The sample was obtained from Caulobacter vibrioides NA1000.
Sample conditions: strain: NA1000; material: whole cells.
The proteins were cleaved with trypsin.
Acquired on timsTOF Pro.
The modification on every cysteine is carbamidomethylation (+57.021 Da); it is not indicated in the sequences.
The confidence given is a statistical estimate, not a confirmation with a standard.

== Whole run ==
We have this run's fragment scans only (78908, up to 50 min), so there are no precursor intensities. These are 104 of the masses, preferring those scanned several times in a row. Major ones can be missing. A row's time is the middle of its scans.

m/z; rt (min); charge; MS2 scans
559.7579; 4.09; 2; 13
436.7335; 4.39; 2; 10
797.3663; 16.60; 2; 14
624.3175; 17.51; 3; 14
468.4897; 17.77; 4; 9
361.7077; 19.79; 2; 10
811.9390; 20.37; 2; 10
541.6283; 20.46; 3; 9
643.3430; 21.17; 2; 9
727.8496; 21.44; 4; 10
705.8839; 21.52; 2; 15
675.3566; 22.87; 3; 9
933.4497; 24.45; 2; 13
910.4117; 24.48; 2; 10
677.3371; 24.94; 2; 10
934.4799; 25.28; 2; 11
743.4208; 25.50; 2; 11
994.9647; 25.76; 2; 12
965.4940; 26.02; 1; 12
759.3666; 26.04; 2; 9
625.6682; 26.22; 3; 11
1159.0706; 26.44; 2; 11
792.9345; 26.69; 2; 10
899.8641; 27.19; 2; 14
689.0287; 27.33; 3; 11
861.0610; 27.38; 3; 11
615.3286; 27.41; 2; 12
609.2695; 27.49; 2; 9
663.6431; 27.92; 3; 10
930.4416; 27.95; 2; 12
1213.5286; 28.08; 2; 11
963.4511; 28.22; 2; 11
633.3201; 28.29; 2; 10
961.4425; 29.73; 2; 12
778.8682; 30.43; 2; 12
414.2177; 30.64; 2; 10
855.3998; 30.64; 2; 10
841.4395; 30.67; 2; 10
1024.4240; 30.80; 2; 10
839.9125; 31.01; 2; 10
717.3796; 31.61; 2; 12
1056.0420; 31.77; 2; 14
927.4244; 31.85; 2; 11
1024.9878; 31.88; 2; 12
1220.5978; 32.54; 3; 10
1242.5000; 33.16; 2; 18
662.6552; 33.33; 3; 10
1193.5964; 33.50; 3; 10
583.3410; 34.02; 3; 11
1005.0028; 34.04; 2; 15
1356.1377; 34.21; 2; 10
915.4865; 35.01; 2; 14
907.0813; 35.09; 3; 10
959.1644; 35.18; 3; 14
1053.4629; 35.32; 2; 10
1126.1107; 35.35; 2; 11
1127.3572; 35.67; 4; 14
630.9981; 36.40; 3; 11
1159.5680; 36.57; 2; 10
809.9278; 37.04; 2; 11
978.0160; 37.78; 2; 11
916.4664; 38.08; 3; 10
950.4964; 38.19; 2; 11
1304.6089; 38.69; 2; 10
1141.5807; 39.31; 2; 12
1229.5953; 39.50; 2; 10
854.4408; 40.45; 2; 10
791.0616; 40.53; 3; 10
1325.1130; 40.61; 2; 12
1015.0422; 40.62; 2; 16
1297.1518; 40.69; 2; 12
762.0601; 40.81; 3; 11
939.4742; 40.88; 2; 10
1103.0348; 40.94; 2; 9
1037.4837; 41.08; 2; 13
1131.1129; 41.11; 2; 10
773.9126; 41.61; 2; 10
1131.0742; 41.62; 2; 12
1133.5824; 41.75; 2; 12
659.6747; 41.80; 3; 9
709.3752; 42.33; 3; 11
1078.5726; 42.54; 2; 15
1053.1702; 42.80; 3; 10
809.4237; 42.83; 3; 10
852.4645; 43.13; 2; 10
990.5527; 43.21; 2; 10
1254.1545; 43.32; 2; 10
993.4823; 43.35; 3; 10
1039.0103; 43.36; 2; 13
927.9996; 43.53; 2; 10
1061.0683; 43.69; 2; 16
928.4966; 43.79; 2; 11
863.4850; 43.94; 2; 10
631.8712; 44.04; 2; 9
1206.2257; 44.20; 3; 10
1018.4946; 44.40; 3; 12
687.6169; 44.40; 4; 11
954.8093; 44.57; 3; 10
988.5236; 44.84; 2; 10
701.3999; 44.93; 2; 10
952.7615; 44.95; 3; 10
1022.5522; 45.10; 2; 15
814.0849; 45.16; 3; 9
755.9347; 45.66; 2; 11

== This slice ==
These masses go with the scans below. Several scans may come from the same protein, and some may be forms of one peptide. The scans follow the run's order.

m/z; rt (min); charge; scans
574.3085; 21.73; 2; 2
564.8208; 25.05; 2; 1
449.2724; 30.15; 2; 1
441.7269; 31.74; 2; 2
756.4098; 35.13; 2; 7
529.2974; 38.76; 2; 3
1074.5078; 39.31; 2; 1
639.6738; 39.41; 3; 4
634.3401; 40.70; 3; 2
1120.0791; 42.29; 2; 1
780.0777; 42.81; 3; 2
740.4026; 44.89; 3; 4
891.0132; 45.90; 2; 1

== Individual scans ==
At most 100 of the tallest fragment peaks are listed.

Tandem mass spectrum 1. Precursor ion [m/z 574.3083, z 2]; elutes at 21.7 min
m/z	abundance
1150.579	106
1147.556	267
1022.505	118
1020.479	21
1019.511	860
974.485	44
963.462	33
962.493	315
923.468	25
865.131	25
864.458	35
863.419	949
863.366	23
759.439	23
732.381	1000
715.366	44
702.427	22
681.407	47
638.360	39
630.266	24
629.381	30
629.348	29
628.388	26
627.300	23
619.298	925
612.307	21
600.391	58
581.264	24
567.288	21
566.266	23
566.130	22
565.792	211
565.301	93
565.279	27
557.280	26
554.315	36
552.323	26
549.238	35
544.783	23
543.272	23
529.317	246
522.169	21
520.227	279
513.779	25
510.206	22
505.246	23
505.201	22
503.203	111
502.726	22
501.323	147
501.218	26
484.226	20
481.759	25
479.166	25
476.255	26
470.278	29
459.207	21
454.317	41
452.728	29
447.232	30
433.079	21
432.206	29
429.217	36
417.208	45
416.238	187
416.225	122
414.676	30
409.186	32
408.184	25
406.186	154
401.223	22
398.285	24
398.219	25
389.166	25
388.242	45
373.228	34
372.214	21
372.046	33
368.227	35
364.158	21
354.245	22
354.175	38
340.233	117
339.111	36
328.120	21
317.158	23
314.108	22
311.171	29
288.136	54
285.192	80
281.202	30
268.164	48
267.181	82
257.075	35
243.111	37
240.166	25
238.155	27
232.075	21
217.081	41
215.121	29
Peaks accounted for:
406.186	y3 +CAR
520.227	y4 +N
619.298	y5 +V
732.381	y6 +I
863.419	y7 +M
432.206	y7++
962.493	y8 +V
1019.511	y9 +G
285.192	b3 +KGV
416.238	b4 +M
529.317	b5 +I
628.388	b6 +V
389.166	y3-NH3
503.203	y4-NH3
715.366	y6-NH3
267.181	b3-H2O
268.164	b3-NH3
398.219	b4-H2O
501.323	a5
600.391	a6
565.301	prec-H2O++
565.792	prec-NH3++
232.075	int. CA
288.136	int. GVM
401.223	int. GVMI
Peptide call: KGVMIVNCAR, 0.99
Source protein: D-3-phosphoglycerate dehydrogenase (CCNA_03322, A0A0H3CCT7)

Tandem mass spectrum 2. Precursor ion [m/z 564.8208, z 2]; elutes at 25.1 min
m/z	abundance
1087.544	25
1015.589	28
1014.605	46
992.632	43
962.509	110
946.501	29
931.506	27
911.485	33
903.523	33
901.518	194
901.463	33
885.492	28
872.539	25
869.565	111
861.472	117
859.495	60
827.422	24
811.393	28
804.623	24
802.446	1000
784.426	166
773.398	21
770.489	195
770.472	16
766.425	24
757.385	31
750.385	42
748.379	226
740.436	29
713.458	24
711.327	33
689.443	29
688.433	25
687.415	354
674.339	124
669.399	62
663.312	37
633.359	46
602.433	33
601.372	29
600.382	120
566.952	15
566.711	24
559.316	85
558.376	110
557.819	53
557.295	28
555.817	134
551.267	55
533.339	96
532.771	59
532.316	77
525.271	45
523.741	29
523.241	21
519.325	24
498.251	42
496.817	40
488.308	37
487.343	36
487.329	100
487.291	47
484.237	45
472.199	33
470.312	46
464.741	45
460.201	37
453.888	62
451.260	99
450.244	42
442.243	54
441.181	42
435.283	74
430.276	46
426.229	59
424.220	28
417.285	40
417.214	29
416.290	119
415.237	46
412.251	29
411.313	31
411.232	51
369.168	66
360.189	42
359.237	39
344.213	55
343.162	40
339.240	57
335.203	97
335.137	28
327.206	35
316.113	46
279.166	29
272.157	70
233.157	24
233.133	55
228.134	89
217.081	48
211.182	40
Peaks accounted for:
416.290	y3 +LRK
487.329	y4 +A
558.376	y5 +A
687.415	y6 +E
344.213	y6++
802.446	y7 +D
901.518	y8 +V
451.260	y8++
1014.605	y9 +L
228.134	b3 +GGL
327.206	b4 +V
470.312	y4-NH3
669.399	y6-H2O
335.203	y6-H2O++
784.426	y7-H2O
424.220	b5-H2O
555.817	prec-H2O++
316.113	int. DEA
Peptide call: GGLVDEAALRK, 0.99
Source protein: D-3-phosphoglycerate dehydrogenase (CCNA_03322, A0A0H3CCT7)

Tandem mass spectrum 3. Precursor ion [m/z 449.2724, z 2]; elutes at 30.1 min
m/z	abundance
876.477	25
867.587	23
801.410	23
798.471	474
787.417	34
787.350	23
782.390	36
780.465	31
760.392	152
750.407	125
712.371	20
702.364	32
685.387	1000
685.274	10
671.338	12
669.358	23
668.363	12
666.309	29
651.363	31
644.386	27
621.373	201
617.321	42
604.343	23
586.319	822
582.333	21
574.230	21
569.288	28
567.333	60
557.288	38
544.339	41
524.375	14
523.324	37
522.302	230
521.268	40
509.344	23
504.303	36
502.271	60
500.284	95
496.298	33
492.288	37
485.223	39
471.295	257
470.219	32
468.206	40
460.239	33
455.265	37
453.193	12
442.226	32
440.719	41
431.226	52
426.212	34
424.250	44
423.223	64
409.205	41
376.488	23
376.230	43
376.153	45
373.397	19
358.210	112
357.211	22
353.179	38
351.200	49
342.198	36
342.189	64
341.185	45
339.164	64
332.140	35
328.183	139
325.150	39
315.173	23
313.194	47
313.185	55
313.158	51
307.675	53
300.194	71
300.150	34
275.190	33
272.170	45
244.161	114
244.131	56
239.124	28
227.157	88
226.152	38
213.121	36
Peaks accounted for:
244.161	y2 +PK
358.210	y3 +N
471.295	y4 +I
586.319	y5 +D
685.387	y6 +V
798.471	y7 +L
341.185	y3-NH3
569.288	y5-NH3
668.363	y6-NH3
780.465	y7-H2O
442.226	int. VDIN
Peptide call: VLVDINPK, 0.99
Source protein: Aspartate racemase (CCNA_02113, A0A0H3C877)

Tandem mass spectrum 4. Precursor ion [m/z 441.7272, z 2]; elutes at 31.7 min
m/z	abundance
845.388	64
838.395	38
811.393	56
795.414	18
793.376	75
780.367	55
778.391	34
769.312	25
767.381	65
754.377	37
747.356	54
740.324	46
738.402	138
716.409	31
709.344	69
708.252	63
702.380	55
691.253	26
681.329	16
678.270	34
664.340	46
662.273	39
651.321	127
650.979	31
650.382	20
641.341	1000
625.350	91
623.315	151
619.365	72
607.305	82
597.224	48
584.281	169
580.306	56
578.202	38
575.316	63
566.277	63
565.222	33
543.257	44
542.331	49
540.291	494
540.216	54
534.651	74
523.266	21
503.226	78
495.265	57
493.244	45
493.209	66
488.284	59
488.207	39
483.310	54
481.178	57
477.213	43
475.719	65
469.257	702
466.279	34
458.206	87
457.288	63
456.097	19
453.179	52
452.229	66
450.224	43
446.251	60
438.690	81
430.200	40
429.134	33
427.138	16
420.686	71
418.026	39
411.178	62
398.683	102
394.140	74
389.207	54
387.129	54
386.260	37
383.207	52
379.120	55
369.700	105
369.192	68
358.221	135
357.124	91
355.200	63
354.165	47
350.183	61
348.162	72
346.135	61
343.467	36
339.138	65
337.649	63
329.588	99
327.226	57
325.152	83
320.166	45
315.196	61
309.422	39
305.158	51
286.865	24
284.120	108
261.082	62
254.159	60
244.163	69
Peaks accounted for:
469.257	y3 +FFR
540.291	y4 +A
641.341	y5 +T
738.402	y6 +P
369.700	y6++
795.414	y7 +G
305.158	y2-NH3
452.229	y3-NH3
523.266	y4-NH3
778.391	y7-NH3
389.207	y7-H2O++
325.152	b4-H2O
543.257	b6-H2O
Peptide call: SGPTAFFR, 0.99
Source protein: TonB-dependent receptor (CCNA_03096, A0A0H3CC95)

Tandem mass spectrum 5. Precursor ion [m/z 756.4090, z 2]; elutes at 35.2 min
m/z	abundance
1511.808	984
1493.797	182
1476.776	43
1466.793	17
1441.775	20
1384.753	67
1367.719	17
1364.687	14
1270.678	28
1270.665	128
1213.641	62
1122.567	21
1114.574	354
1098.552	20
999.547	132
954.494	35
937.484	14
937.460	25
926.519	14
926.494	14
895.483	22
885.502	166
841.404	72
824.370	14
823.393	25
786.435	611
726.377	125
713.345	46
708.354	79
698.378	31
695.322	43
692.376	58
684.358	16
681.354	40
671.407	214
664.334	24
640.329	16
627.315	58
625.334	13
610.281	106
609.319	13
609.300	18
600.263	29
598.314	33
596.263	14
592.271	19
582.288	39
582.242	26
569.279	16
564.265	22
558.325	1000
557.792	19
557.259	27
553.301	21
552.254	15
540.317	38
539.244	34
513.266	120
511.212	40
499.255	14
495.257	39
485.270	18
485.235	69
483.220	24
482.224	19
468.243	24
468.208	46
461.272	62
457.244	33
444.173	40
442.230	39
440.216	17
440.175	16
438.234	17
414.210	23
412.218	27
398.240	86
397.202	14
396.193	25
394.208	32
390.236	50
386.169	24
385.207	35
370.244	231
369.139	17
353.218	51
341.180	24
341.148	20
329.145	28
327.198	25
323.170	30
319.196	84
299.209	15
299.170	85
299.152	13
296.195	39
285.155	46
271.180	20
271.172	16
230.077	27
Peaks accounted for:
319.196	y3 +TAK
390.236	y4 +A
461.272	y5 +A
558.325	y6 +P
671.407	y7 +I
786.435	y8 +D
885.502	y9 +V
999.547	y10 +N
1114.574	y11 +D
557.792	y11++
1213.641	y12 +V
1270.665	y13 +G
692.376	y14++ +I
299.170	b4
398.240	b5 +V
513.266	b6 +D
627.315	b7 +N
726.377	b8 +V
841.404	b9 +D
954.494	b10 +I
1122.567	b12 +PA
540.317	y6-H2O
385.207	y8-NH3++
598.314	y12-H2O++
495.257	b6-H2O
609.300	b7-H2O
610.281	b7-NH3
823.393	b9-H2O
824.370	b9-NH3
937.460	b10-NH3
370.244	a5
485.270	a6
698.378	a8
926.494	a10
1511.808	prec
230.077	int. DN
329.145	int. VDN
341.180	int. PAAT
353.218	int. IPAA
386.169	int. GVDN
412.218	int. PAATA
442.230	int. NVDI
444.173	int. DNVD
Peptide call: AGIGVDNVDIPAATAK, 0.99
Source protein: D-3-phosphoglycerate dehydrogenase (CCNA_03322, A0A0H3CCT7)

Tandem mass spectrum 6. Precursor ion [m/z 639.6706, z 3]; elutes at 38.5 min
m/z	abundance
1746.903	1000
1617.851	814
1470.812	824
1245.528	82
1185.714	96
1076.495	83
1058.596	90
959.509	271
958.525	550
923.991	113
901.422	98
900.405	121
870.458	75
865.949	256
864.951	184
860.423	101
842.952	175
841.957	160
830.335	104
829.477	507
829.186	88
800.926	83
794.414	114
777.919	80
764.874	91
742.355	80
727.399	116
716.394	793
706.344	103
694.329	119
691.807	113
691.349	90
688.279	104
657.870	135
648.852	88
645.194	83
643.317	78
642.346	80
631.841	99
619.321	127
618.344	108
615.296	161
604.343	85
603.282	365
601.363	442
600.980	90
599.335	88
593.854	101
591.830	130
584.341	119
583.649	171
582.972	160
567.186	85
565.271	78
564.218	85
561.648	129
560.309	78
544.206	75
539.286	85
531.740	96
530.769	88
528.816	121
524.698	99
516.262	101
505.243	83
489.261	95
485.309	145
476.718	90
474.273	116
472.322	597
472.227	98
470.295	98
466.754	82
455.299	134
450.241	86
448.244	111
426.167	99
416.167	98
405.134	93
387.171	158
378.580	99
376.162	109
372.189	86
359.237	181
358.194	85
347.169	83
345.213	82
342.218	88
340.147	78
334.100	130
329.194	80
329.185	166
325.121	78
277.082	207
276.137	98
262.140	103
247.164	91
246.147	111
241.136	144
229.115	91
Peaks accounted for:
359.237	y3 +LAR
472.322	y4 +L
601.363	y5 +E
716.394	y6 +D
829.477	y7 +L
958.525	y8 +E
657.870	y11++ +EKV
1470.812	y13 +GV
1617.851	y14 +M[+15.9949]
1746.903	y15 +E
582.972	y15+++
603.282	b6
860.423	b8 +EK
342.218	y3-NH3
455.299	y4-NH3
584.341	y5-NH3
648.852	y11-H2O++
727.399	y13-NH3++
800.926	y14-NH3++
864.951	y15-H2O++
539.286	b6-CH4SO
470.295	int. KVEL
Peptide call: AVEM[+15.9949]GVEKVELDELLAR, 0.99
Source protein: D-3-phosphoglycerate dehydrogenase (CCNA_03322, A0A0H3CCT7)

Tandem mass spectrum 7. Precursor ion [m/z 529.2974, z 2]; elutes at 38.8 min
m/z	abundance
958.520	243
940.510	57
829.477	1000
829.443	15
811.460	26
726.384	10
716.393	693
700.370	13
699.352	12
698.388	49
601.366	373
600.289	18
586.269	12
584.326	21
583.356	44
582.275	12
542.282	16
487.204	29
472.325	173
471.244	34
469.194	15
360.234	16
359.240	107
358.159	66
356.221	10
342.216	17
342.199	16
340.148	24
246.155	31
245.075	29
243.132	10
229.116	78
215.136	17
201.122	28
Relative to scan 6, the neutral mass is about 859.41 Da lighter. Shared peaks include scan 6's y3, y4, y5, y6, y7 and y8.
Peaks accounted for:
246.155	y2 +AR
359.240	y3 +L
472.325	y4 +L
601.366	y5 +E
716.393	y6 +D
829.477	y7 +L
958.520	y8 +E
229.116	b2 +VE
342.199	b3 +L
586.269	b5 +DE
699.352	b6 +L
342.216	y3-NH3
583.356	y5-H2O
698.388	y6-H2O
811.460	y7-H2O
940.510	y8-H2O
471.244	y8-NH3++
201.122	a2
243.132	int. EL
245.075	int. DE
340.148	int. ELD-H2O
358.159	int. ELD
487.204	int. ELDE
Peptide call: VELDELLAR, 0.99
Source protein: D-3-phosphoglycerate dehydrogenase (CCNA_03322, A0A0H3CCT7)

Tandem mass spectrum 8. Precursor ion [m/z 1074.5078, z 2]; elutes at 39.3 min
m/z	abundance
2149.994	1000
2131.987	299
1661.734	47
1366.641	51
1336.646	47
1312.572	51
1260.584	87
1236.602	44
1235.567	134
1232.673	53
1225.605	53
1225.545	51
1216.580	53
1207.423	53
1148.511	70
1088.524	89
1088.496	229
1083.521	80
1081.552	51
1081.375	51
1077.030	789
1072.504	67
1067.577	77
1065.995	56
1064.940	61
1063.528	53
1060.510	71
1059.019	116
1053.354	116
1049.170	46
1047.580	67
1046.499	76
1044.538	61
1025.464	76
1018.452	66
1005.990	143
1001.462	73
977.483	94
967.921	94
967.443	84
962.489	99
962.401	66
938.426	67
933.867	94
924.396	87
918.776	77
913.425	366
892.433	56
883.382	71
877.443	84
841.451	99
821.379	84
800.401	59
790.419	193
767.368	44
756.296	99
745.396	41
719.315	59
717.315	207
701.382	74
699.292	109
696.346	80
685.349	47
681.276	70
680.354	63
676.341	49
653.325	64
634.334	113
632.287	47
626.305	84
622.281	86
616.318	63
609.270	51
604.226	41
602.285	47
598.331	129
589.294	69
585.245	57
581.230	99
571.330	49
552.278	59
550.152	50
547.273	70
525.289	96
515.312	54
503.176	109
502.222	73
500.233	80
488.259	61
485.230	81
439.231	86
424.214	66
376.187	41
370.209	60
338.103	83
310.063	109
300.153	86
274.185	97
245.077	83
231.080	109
Peaks accounted for:
274.185	y2 +VR
552.278	y4 +YD
653.325	y5 +T
767.368	y6 +N
1001.462	y8 +SF
1088.496	y9 +S
1235.567	y10 +F
1661.734	y14
967.443	y17++ +GTN
602.285	b6
717.315	b7 +D
913.425	b9 +PV
1060.510	b10 +F
585.245	b6-NH3
699.292	b7-H2O
1065.995	prec-NH3++
Peptide call: ITGTNDDPVFSSFNTYDVR, 0.90
Source protein: TonB-dependent receptor (CCNA_03096, A0A0H3CC95)

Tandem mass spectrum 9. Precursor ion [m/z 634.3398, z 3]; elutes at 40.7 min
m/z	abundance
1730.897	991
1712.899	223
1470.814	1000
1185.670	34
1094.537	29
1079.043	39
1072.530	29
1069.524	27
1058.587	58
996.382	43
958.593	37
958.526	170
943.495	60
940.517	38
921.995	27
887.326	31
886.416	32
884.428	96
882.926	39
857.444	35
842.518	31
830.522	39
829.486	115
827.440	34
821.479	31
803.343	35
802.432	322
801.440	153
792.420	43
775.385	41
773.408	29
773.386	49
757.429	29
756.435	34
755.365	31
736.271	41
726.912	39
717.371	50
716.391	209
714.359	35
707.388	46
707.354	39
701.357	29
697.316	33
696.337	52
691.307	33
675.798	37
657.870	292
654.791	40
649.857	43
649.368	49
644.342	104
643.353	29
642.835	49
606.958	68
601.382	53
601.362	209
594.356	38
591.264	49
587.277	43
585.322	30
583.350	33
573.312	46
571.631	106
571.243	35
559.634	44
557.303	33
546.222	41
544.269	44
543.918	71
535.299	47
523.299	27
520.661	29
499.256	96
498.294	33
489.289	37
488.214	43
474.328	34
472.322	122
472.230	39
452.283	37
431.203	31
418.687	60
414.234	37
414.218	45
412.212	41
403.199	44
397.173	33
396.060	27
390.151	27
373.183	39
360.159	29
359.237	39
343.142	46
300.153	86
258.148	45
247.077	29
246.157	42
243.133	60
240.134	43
Against scan 6, the neutral mass is about 15.99 Da lighter. The peaks in common include that scan's y3, y4, y5, y6, y7, y8, y11++ and y13. Shifted by that mass: scan 6's b6 to 587.277, y15 to 1730.897.
Peaks accounted for:
246.157	y2 +AR
359.237	y3 +L
472.322	y4 +L
601.362	y5 +E
716.391	y6 +D
829.486	y7 +L
958.526	y8 +E
1185.670	y10 +KV
657.870	y11++ +E
707.388	y12++ +V
1470.814	y13 +G
801.440	y14++ +M
1730.897	y15 +E
300.153	b3 +AVE
431.203	b4 +M
488.214	b5 +G
587.277	b6 +V
943.495	b9 +EKV
1072.530	b10 +E
583.350	y5-H2O
940.517	y8-H2O
726.912	y13-H2O++
792.420	y14-H2O++
1712.899	y15-H2O
857.444	y15-NH3++
403.199	a4
243.133	int. EL
360.159	int. VEM
414.234	int. GVEK
Peptide call: AVEMGVEKVELDELLAR, 0.99
Source protein: D-3-phosphoglycerate dehydrogenase (CCNA_03322, A0A0H3CCT7)

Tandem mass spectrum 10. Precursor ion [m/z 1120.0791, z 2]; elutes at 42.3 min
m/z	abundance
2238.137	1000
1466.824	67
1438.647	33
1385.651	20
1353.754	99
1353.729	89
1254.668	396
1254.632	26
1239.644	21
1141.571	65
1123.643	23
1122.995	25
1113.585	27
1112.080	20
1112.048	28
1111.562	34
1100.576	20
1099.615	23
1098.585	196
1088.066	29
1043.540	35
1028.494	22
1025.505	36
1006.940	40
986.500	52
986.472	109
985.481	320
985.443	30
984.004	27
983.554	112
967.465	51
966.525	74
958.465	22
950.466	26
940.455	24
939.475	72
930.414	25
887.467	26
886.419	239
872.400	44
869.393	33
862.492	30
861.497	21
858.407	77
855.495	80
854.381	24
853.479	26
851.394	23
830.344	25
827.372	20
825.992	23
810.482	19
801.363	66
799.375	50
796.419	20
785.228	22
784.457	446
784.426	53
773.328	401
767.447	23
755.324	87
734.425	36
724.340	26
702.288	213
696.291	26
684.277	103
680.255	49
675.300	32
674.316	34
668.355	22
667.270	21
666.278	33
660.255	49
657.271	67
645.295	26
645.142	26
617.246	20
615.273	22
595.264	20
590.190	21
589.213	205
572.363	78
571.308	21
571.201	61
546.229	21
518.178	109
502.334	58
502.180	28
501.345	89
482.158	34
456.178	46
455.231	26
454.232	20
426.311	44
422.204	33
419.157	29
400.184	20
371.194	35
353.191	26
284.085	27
Peaks accounted for:
501.345	y5
784.457	y8 +PDA
855.495	y9 +A
983.554	y10 +Q
1098.585	y11 +D
1254.668	y13 +GV
1353.729	y14 +V
1466.824	y15 +L
861.497	y18++ +AIA
518.178	b5
589.213	b6 +A
702.288	b7 +I
773.328	b8 +A
886.419	b9 +L
985.481	b10 +V
1141.571	b12 +GV
426.311	y4-H2O
966.525	y10-NH3
668.355	y14-H2O++
571.201	b6-H2O
684.277	b7-H2O
755.324	b8-H2O
967.465	b10-H2O
1438.647	b15-NH3
1113.585	a12
1111.562	prec-NH3++
371.194	int. DAIA
400.184	int. GVDQ
454.232	int. PDAGL
Peptide call: SADEDAIALVGVDQAPDAGLLAK, 0.99
Source protein: D-3-phosphoglycerate dehydrogenase (CCNA_03322, A0A0H3CCT7)

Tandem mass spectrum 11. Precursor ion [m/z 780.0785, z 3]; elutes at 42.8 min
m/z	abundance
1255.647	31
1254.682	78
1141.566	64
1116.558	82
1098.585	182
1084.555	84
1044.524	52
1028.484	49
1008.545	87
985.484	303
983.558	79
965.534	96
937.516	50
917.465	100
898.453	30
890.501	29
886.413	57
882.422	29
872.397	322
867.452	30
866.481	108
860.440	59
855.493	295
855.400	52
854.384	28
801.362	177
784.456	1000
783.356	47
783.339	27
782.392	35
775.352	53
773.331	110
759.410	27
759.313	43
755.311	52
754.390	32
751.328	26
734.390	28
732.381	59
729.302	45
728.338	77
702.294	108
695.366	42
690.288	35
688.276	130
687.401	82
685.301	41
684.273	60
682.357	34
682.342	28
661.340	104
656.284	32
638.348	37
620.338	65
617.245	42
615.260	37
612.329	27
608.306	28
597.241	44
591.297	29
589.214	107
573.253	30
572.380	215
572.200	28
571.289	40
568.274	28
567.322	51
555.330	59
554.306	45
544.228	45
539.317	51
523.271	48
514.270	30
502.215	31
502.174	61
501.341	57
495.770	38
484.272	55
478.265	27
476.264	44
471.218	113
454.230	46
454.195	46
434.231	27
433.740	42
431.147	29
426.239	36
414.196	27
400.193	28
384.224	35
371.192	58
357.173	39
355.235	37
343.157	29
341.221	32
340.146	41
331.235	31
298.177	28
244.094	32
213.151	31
Against scan 10, the neutral mass is about 99.07 Da heavier. Shared peaks include scan 10's y5, y8, y9, y10, y11 and y13. Shifted by that mass: that scan's b5 to 617.245 (b6 here), b6 to 688.276 (b7 here), b7 to 801.362 (b8 here), b8 to 872.397 (b9 here), b9 to 985.484 (b10 here).
Peaks accounted for:
331.235	y3 +LAK
501.341	y5 +GL
572.380	y6 +A
687.401	y7 +D
784.456	y8 +P
855.493	y9 +A
983.558	y10 +Q
1098.585	y11 +D
1254.682	y13 +GV
502.215	b5
617.245	b6 +D
688.276	b7 +A
801.362	b8 +I
872.397	b9 +A
985.484	b10 +L
1084.555	b11 +V
1141.566	b12 +G
384.224	y8-NH3++
965.534	y10-H2O
783.356	b8-H2O
854.384	b9-H2O
244.094	int. DQ
341.221	int. ALVG
355.235	int. AGLL
371.192	int. DAIA
414.196	int. VDQA
454.230	int. PDAGL
Peptide call: VSADEDAIALVGVDQAPDAGLLAK, 0.99
Source protein: D-3-phosphoglycerate dehydrogenase (CCNA_03322, A0A0H3CCT7)
Likely interfering peptide: AAPTANVAQIAVLAQGQAANGLMR, charge 3, m/z 779.42; its peaks: y4 476.264, y7 732.381, y8 860.440, y9 917.465, b10 937.516, b11 1008.545, y11 1116.558

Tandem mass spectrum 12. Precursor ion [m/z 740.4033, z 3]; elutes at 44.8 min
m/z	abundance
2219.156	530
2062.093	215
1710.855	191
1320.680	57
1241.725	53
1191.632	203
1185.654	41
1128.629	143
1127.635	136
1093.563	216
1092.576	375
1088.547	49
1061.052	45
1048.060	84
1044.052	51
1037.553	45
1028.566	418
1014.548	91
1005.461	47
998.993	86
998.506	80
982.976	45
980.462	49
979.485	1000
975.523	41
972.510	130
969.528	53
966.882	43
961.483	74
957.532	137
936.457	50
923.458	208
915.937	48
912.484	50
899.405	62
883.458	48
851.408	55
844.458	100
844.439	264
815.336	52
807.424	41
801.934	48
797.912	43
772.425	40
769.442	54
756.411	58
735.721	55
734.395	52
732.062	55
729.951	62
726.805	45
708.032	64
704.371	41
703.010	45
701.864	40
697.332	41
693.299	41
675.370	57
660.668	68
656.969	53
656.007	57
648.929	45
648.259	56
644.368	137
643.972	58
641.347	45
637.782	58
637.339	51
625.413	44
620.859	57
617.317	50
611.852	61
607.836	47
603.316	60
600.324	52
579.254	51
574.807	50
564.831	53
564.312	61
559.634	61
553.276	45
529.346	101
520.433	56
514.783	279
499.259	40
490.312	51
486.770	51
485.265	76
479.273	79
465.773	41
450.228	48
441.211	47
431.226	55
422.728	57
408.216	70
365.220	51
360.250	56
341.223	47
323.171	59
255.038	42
Peaks accounted for:
529.346	y5
644.368	y6 +D
807.424	y7 +Y
979.485	y9 +GD
1092.576	y10 +I
1191.632	y11 +V
844.439	b8
422.728	b8++
957.532	b9 +I
479.273	b9++
1028.566	b10 +A
514.783	b10++
1127.635	b11 +V
564.312	b11++
620.859	b12++ +I
961.483	y9-H2O
611.852	b12-H2O++
1014.548	b20-NH3++
734.395	prec-H2O+++
Peptide call: TGLSKDELIAVIGDYDGIAIR, 0.90
Source protein: D-3-phosphoglycerate dehydrogenase (CCNA_03322, A0A0H3CCT7)

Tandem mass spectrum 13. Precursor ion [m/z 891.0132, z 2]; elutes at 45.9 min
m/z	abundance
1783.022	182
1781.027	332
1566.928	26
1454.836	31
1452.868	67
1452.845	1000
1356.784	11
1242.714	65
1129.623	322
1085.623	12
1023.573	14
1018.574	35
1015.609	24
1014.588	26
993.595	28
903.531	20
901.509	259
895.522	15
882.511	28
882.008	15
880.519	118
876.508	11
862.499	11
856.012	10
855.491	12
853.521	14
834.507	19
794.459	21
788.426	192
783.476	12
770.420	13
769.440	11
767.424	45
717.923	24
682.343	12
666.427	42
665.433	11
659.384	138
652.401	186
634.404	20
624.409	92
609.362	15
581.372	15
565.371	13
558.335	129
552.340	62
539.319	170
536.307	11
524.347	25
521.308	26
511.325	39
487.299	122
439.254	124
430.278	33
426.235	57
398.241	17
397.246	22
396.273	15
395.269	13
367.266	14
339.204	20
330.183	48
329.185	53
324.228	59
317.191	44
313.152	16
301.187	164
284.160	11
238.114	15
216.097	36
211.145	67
Peaks accounted for:
317.191	y3 +AAR
430.278	y4 +L
487.299	y5 +G
558.335	y6 +A
659.384	y7 +T
788.426	y8 +E
901.509	y9 +L
1014.588	y10 +I
1129.623	y11 +D
1242.714	y12 +I
1452.845	y14 +PL
783.476	y15++ +L
855.491	y17++ +SG
216.097	b3 +ASG
329.185	b4 +L
426.235	b5 +P
539.319	b6 +L
652.401	b7 +I
767.424	b8 +D
880.519	b9 +I
993.595	b10 +L
770.420	y8-H2O
717.923	y14-H2O++
521.308	b6-H2O
862.499	b9-H2O
301.187	a4
398.241	a5
511.325	a6
624.409	a7
882.008	prec-H2O++
882.511	prec-NH3++
1781.027	prec
211.145	int. LP
324.228	int. LPL
439.254	int. PLID
552.340	int. PLIDI
Peptide call: ASGLPLIDILETAGLAAR, 0.99
Source protein: Aspartate racemase (CCNA_02113, A0A0H3C877)

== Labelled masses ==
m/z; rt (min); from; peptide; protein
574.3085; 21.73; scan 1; KGVMIVNCAR; D-3-phosphoglycerate dehydrogenase (A0A0H3CCT7)
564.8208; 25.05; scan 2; GGLVDEAALRK; D-3-phosphoglycerate dehydrogenase (A0A0H3CCT7)
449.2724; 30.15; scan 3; VLVDINPK; Aspartate racemase (A0A0H3C877)
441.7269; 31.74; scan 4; SGPTAFFR; TonB-dependent receptor (A0A0H3CC95)
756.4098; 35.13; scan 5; AGIGVDNVDIPAATAK; D-3-phosphoglycerate dehydrogenase (A0A0H3CCT7)
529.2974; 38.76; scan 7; VELDELLAR; D-3-phosphoglycerate dehydrogenase (A0A0H3CCT7)
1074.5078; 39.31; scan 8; ITGTNDDPVFSSFNTYDVR; TonB-dependent receptor (A0A0H3CC95)
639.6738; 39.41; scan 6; AVEM[+15.9949]GVEKVELDELLAR; D-3-phosphoglycerate dehydrogenase (A0A0H3CCT7)
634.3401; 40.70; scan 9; AVEMGVEKVELDELLAR; D-3-phosphoglycerate dehydrogenase (A0A0H3CCT7)
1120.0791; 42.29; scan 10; SADEDAIALVGVDQAPDAGLLAK; D-3-phosphoglycerate dehydrogenase (A0A0H3CCT7)
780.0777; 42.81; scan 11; VSADEDAIALVGVDQAPDAGLLAK; D-3-phosphoglycerate dehydrogenase (A0A0H3CCT7)
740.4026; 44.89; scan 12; TGLSKDELIAVIGDYDGIAIR; D-3-phosphoglycerate dehydrogenase (A0A0H3CCT7)
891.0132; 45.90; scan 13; ASGLPLIDILETAGLAAR; Aspartate racemase (A0A0H3C877)

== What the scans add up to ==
- Scans 1, 2, 5, 6, 7, 9, 10, 11 and 12: 8 peptides of D-3-phosphoglycerate dehydrogenase (CCNA_03322, A0A0H3CCT7). These scans cover residues 31-51, 73-88, 180-196, 224-244 and 488-511 of its 526 residues.
- Scans 3 and 13: 2 peptides of Aspartate racemase (CCNA_02113, A0A0H3C877). These scans cover residues 38-45 and 91-108 of its 222 residues.
- Scans 4 and 8: 2 peptides of TonB-dependent receptor (CCNA_03096, A0A0H3CC95). These scans cover residues 273-291 and 492-499 of its 831 residues.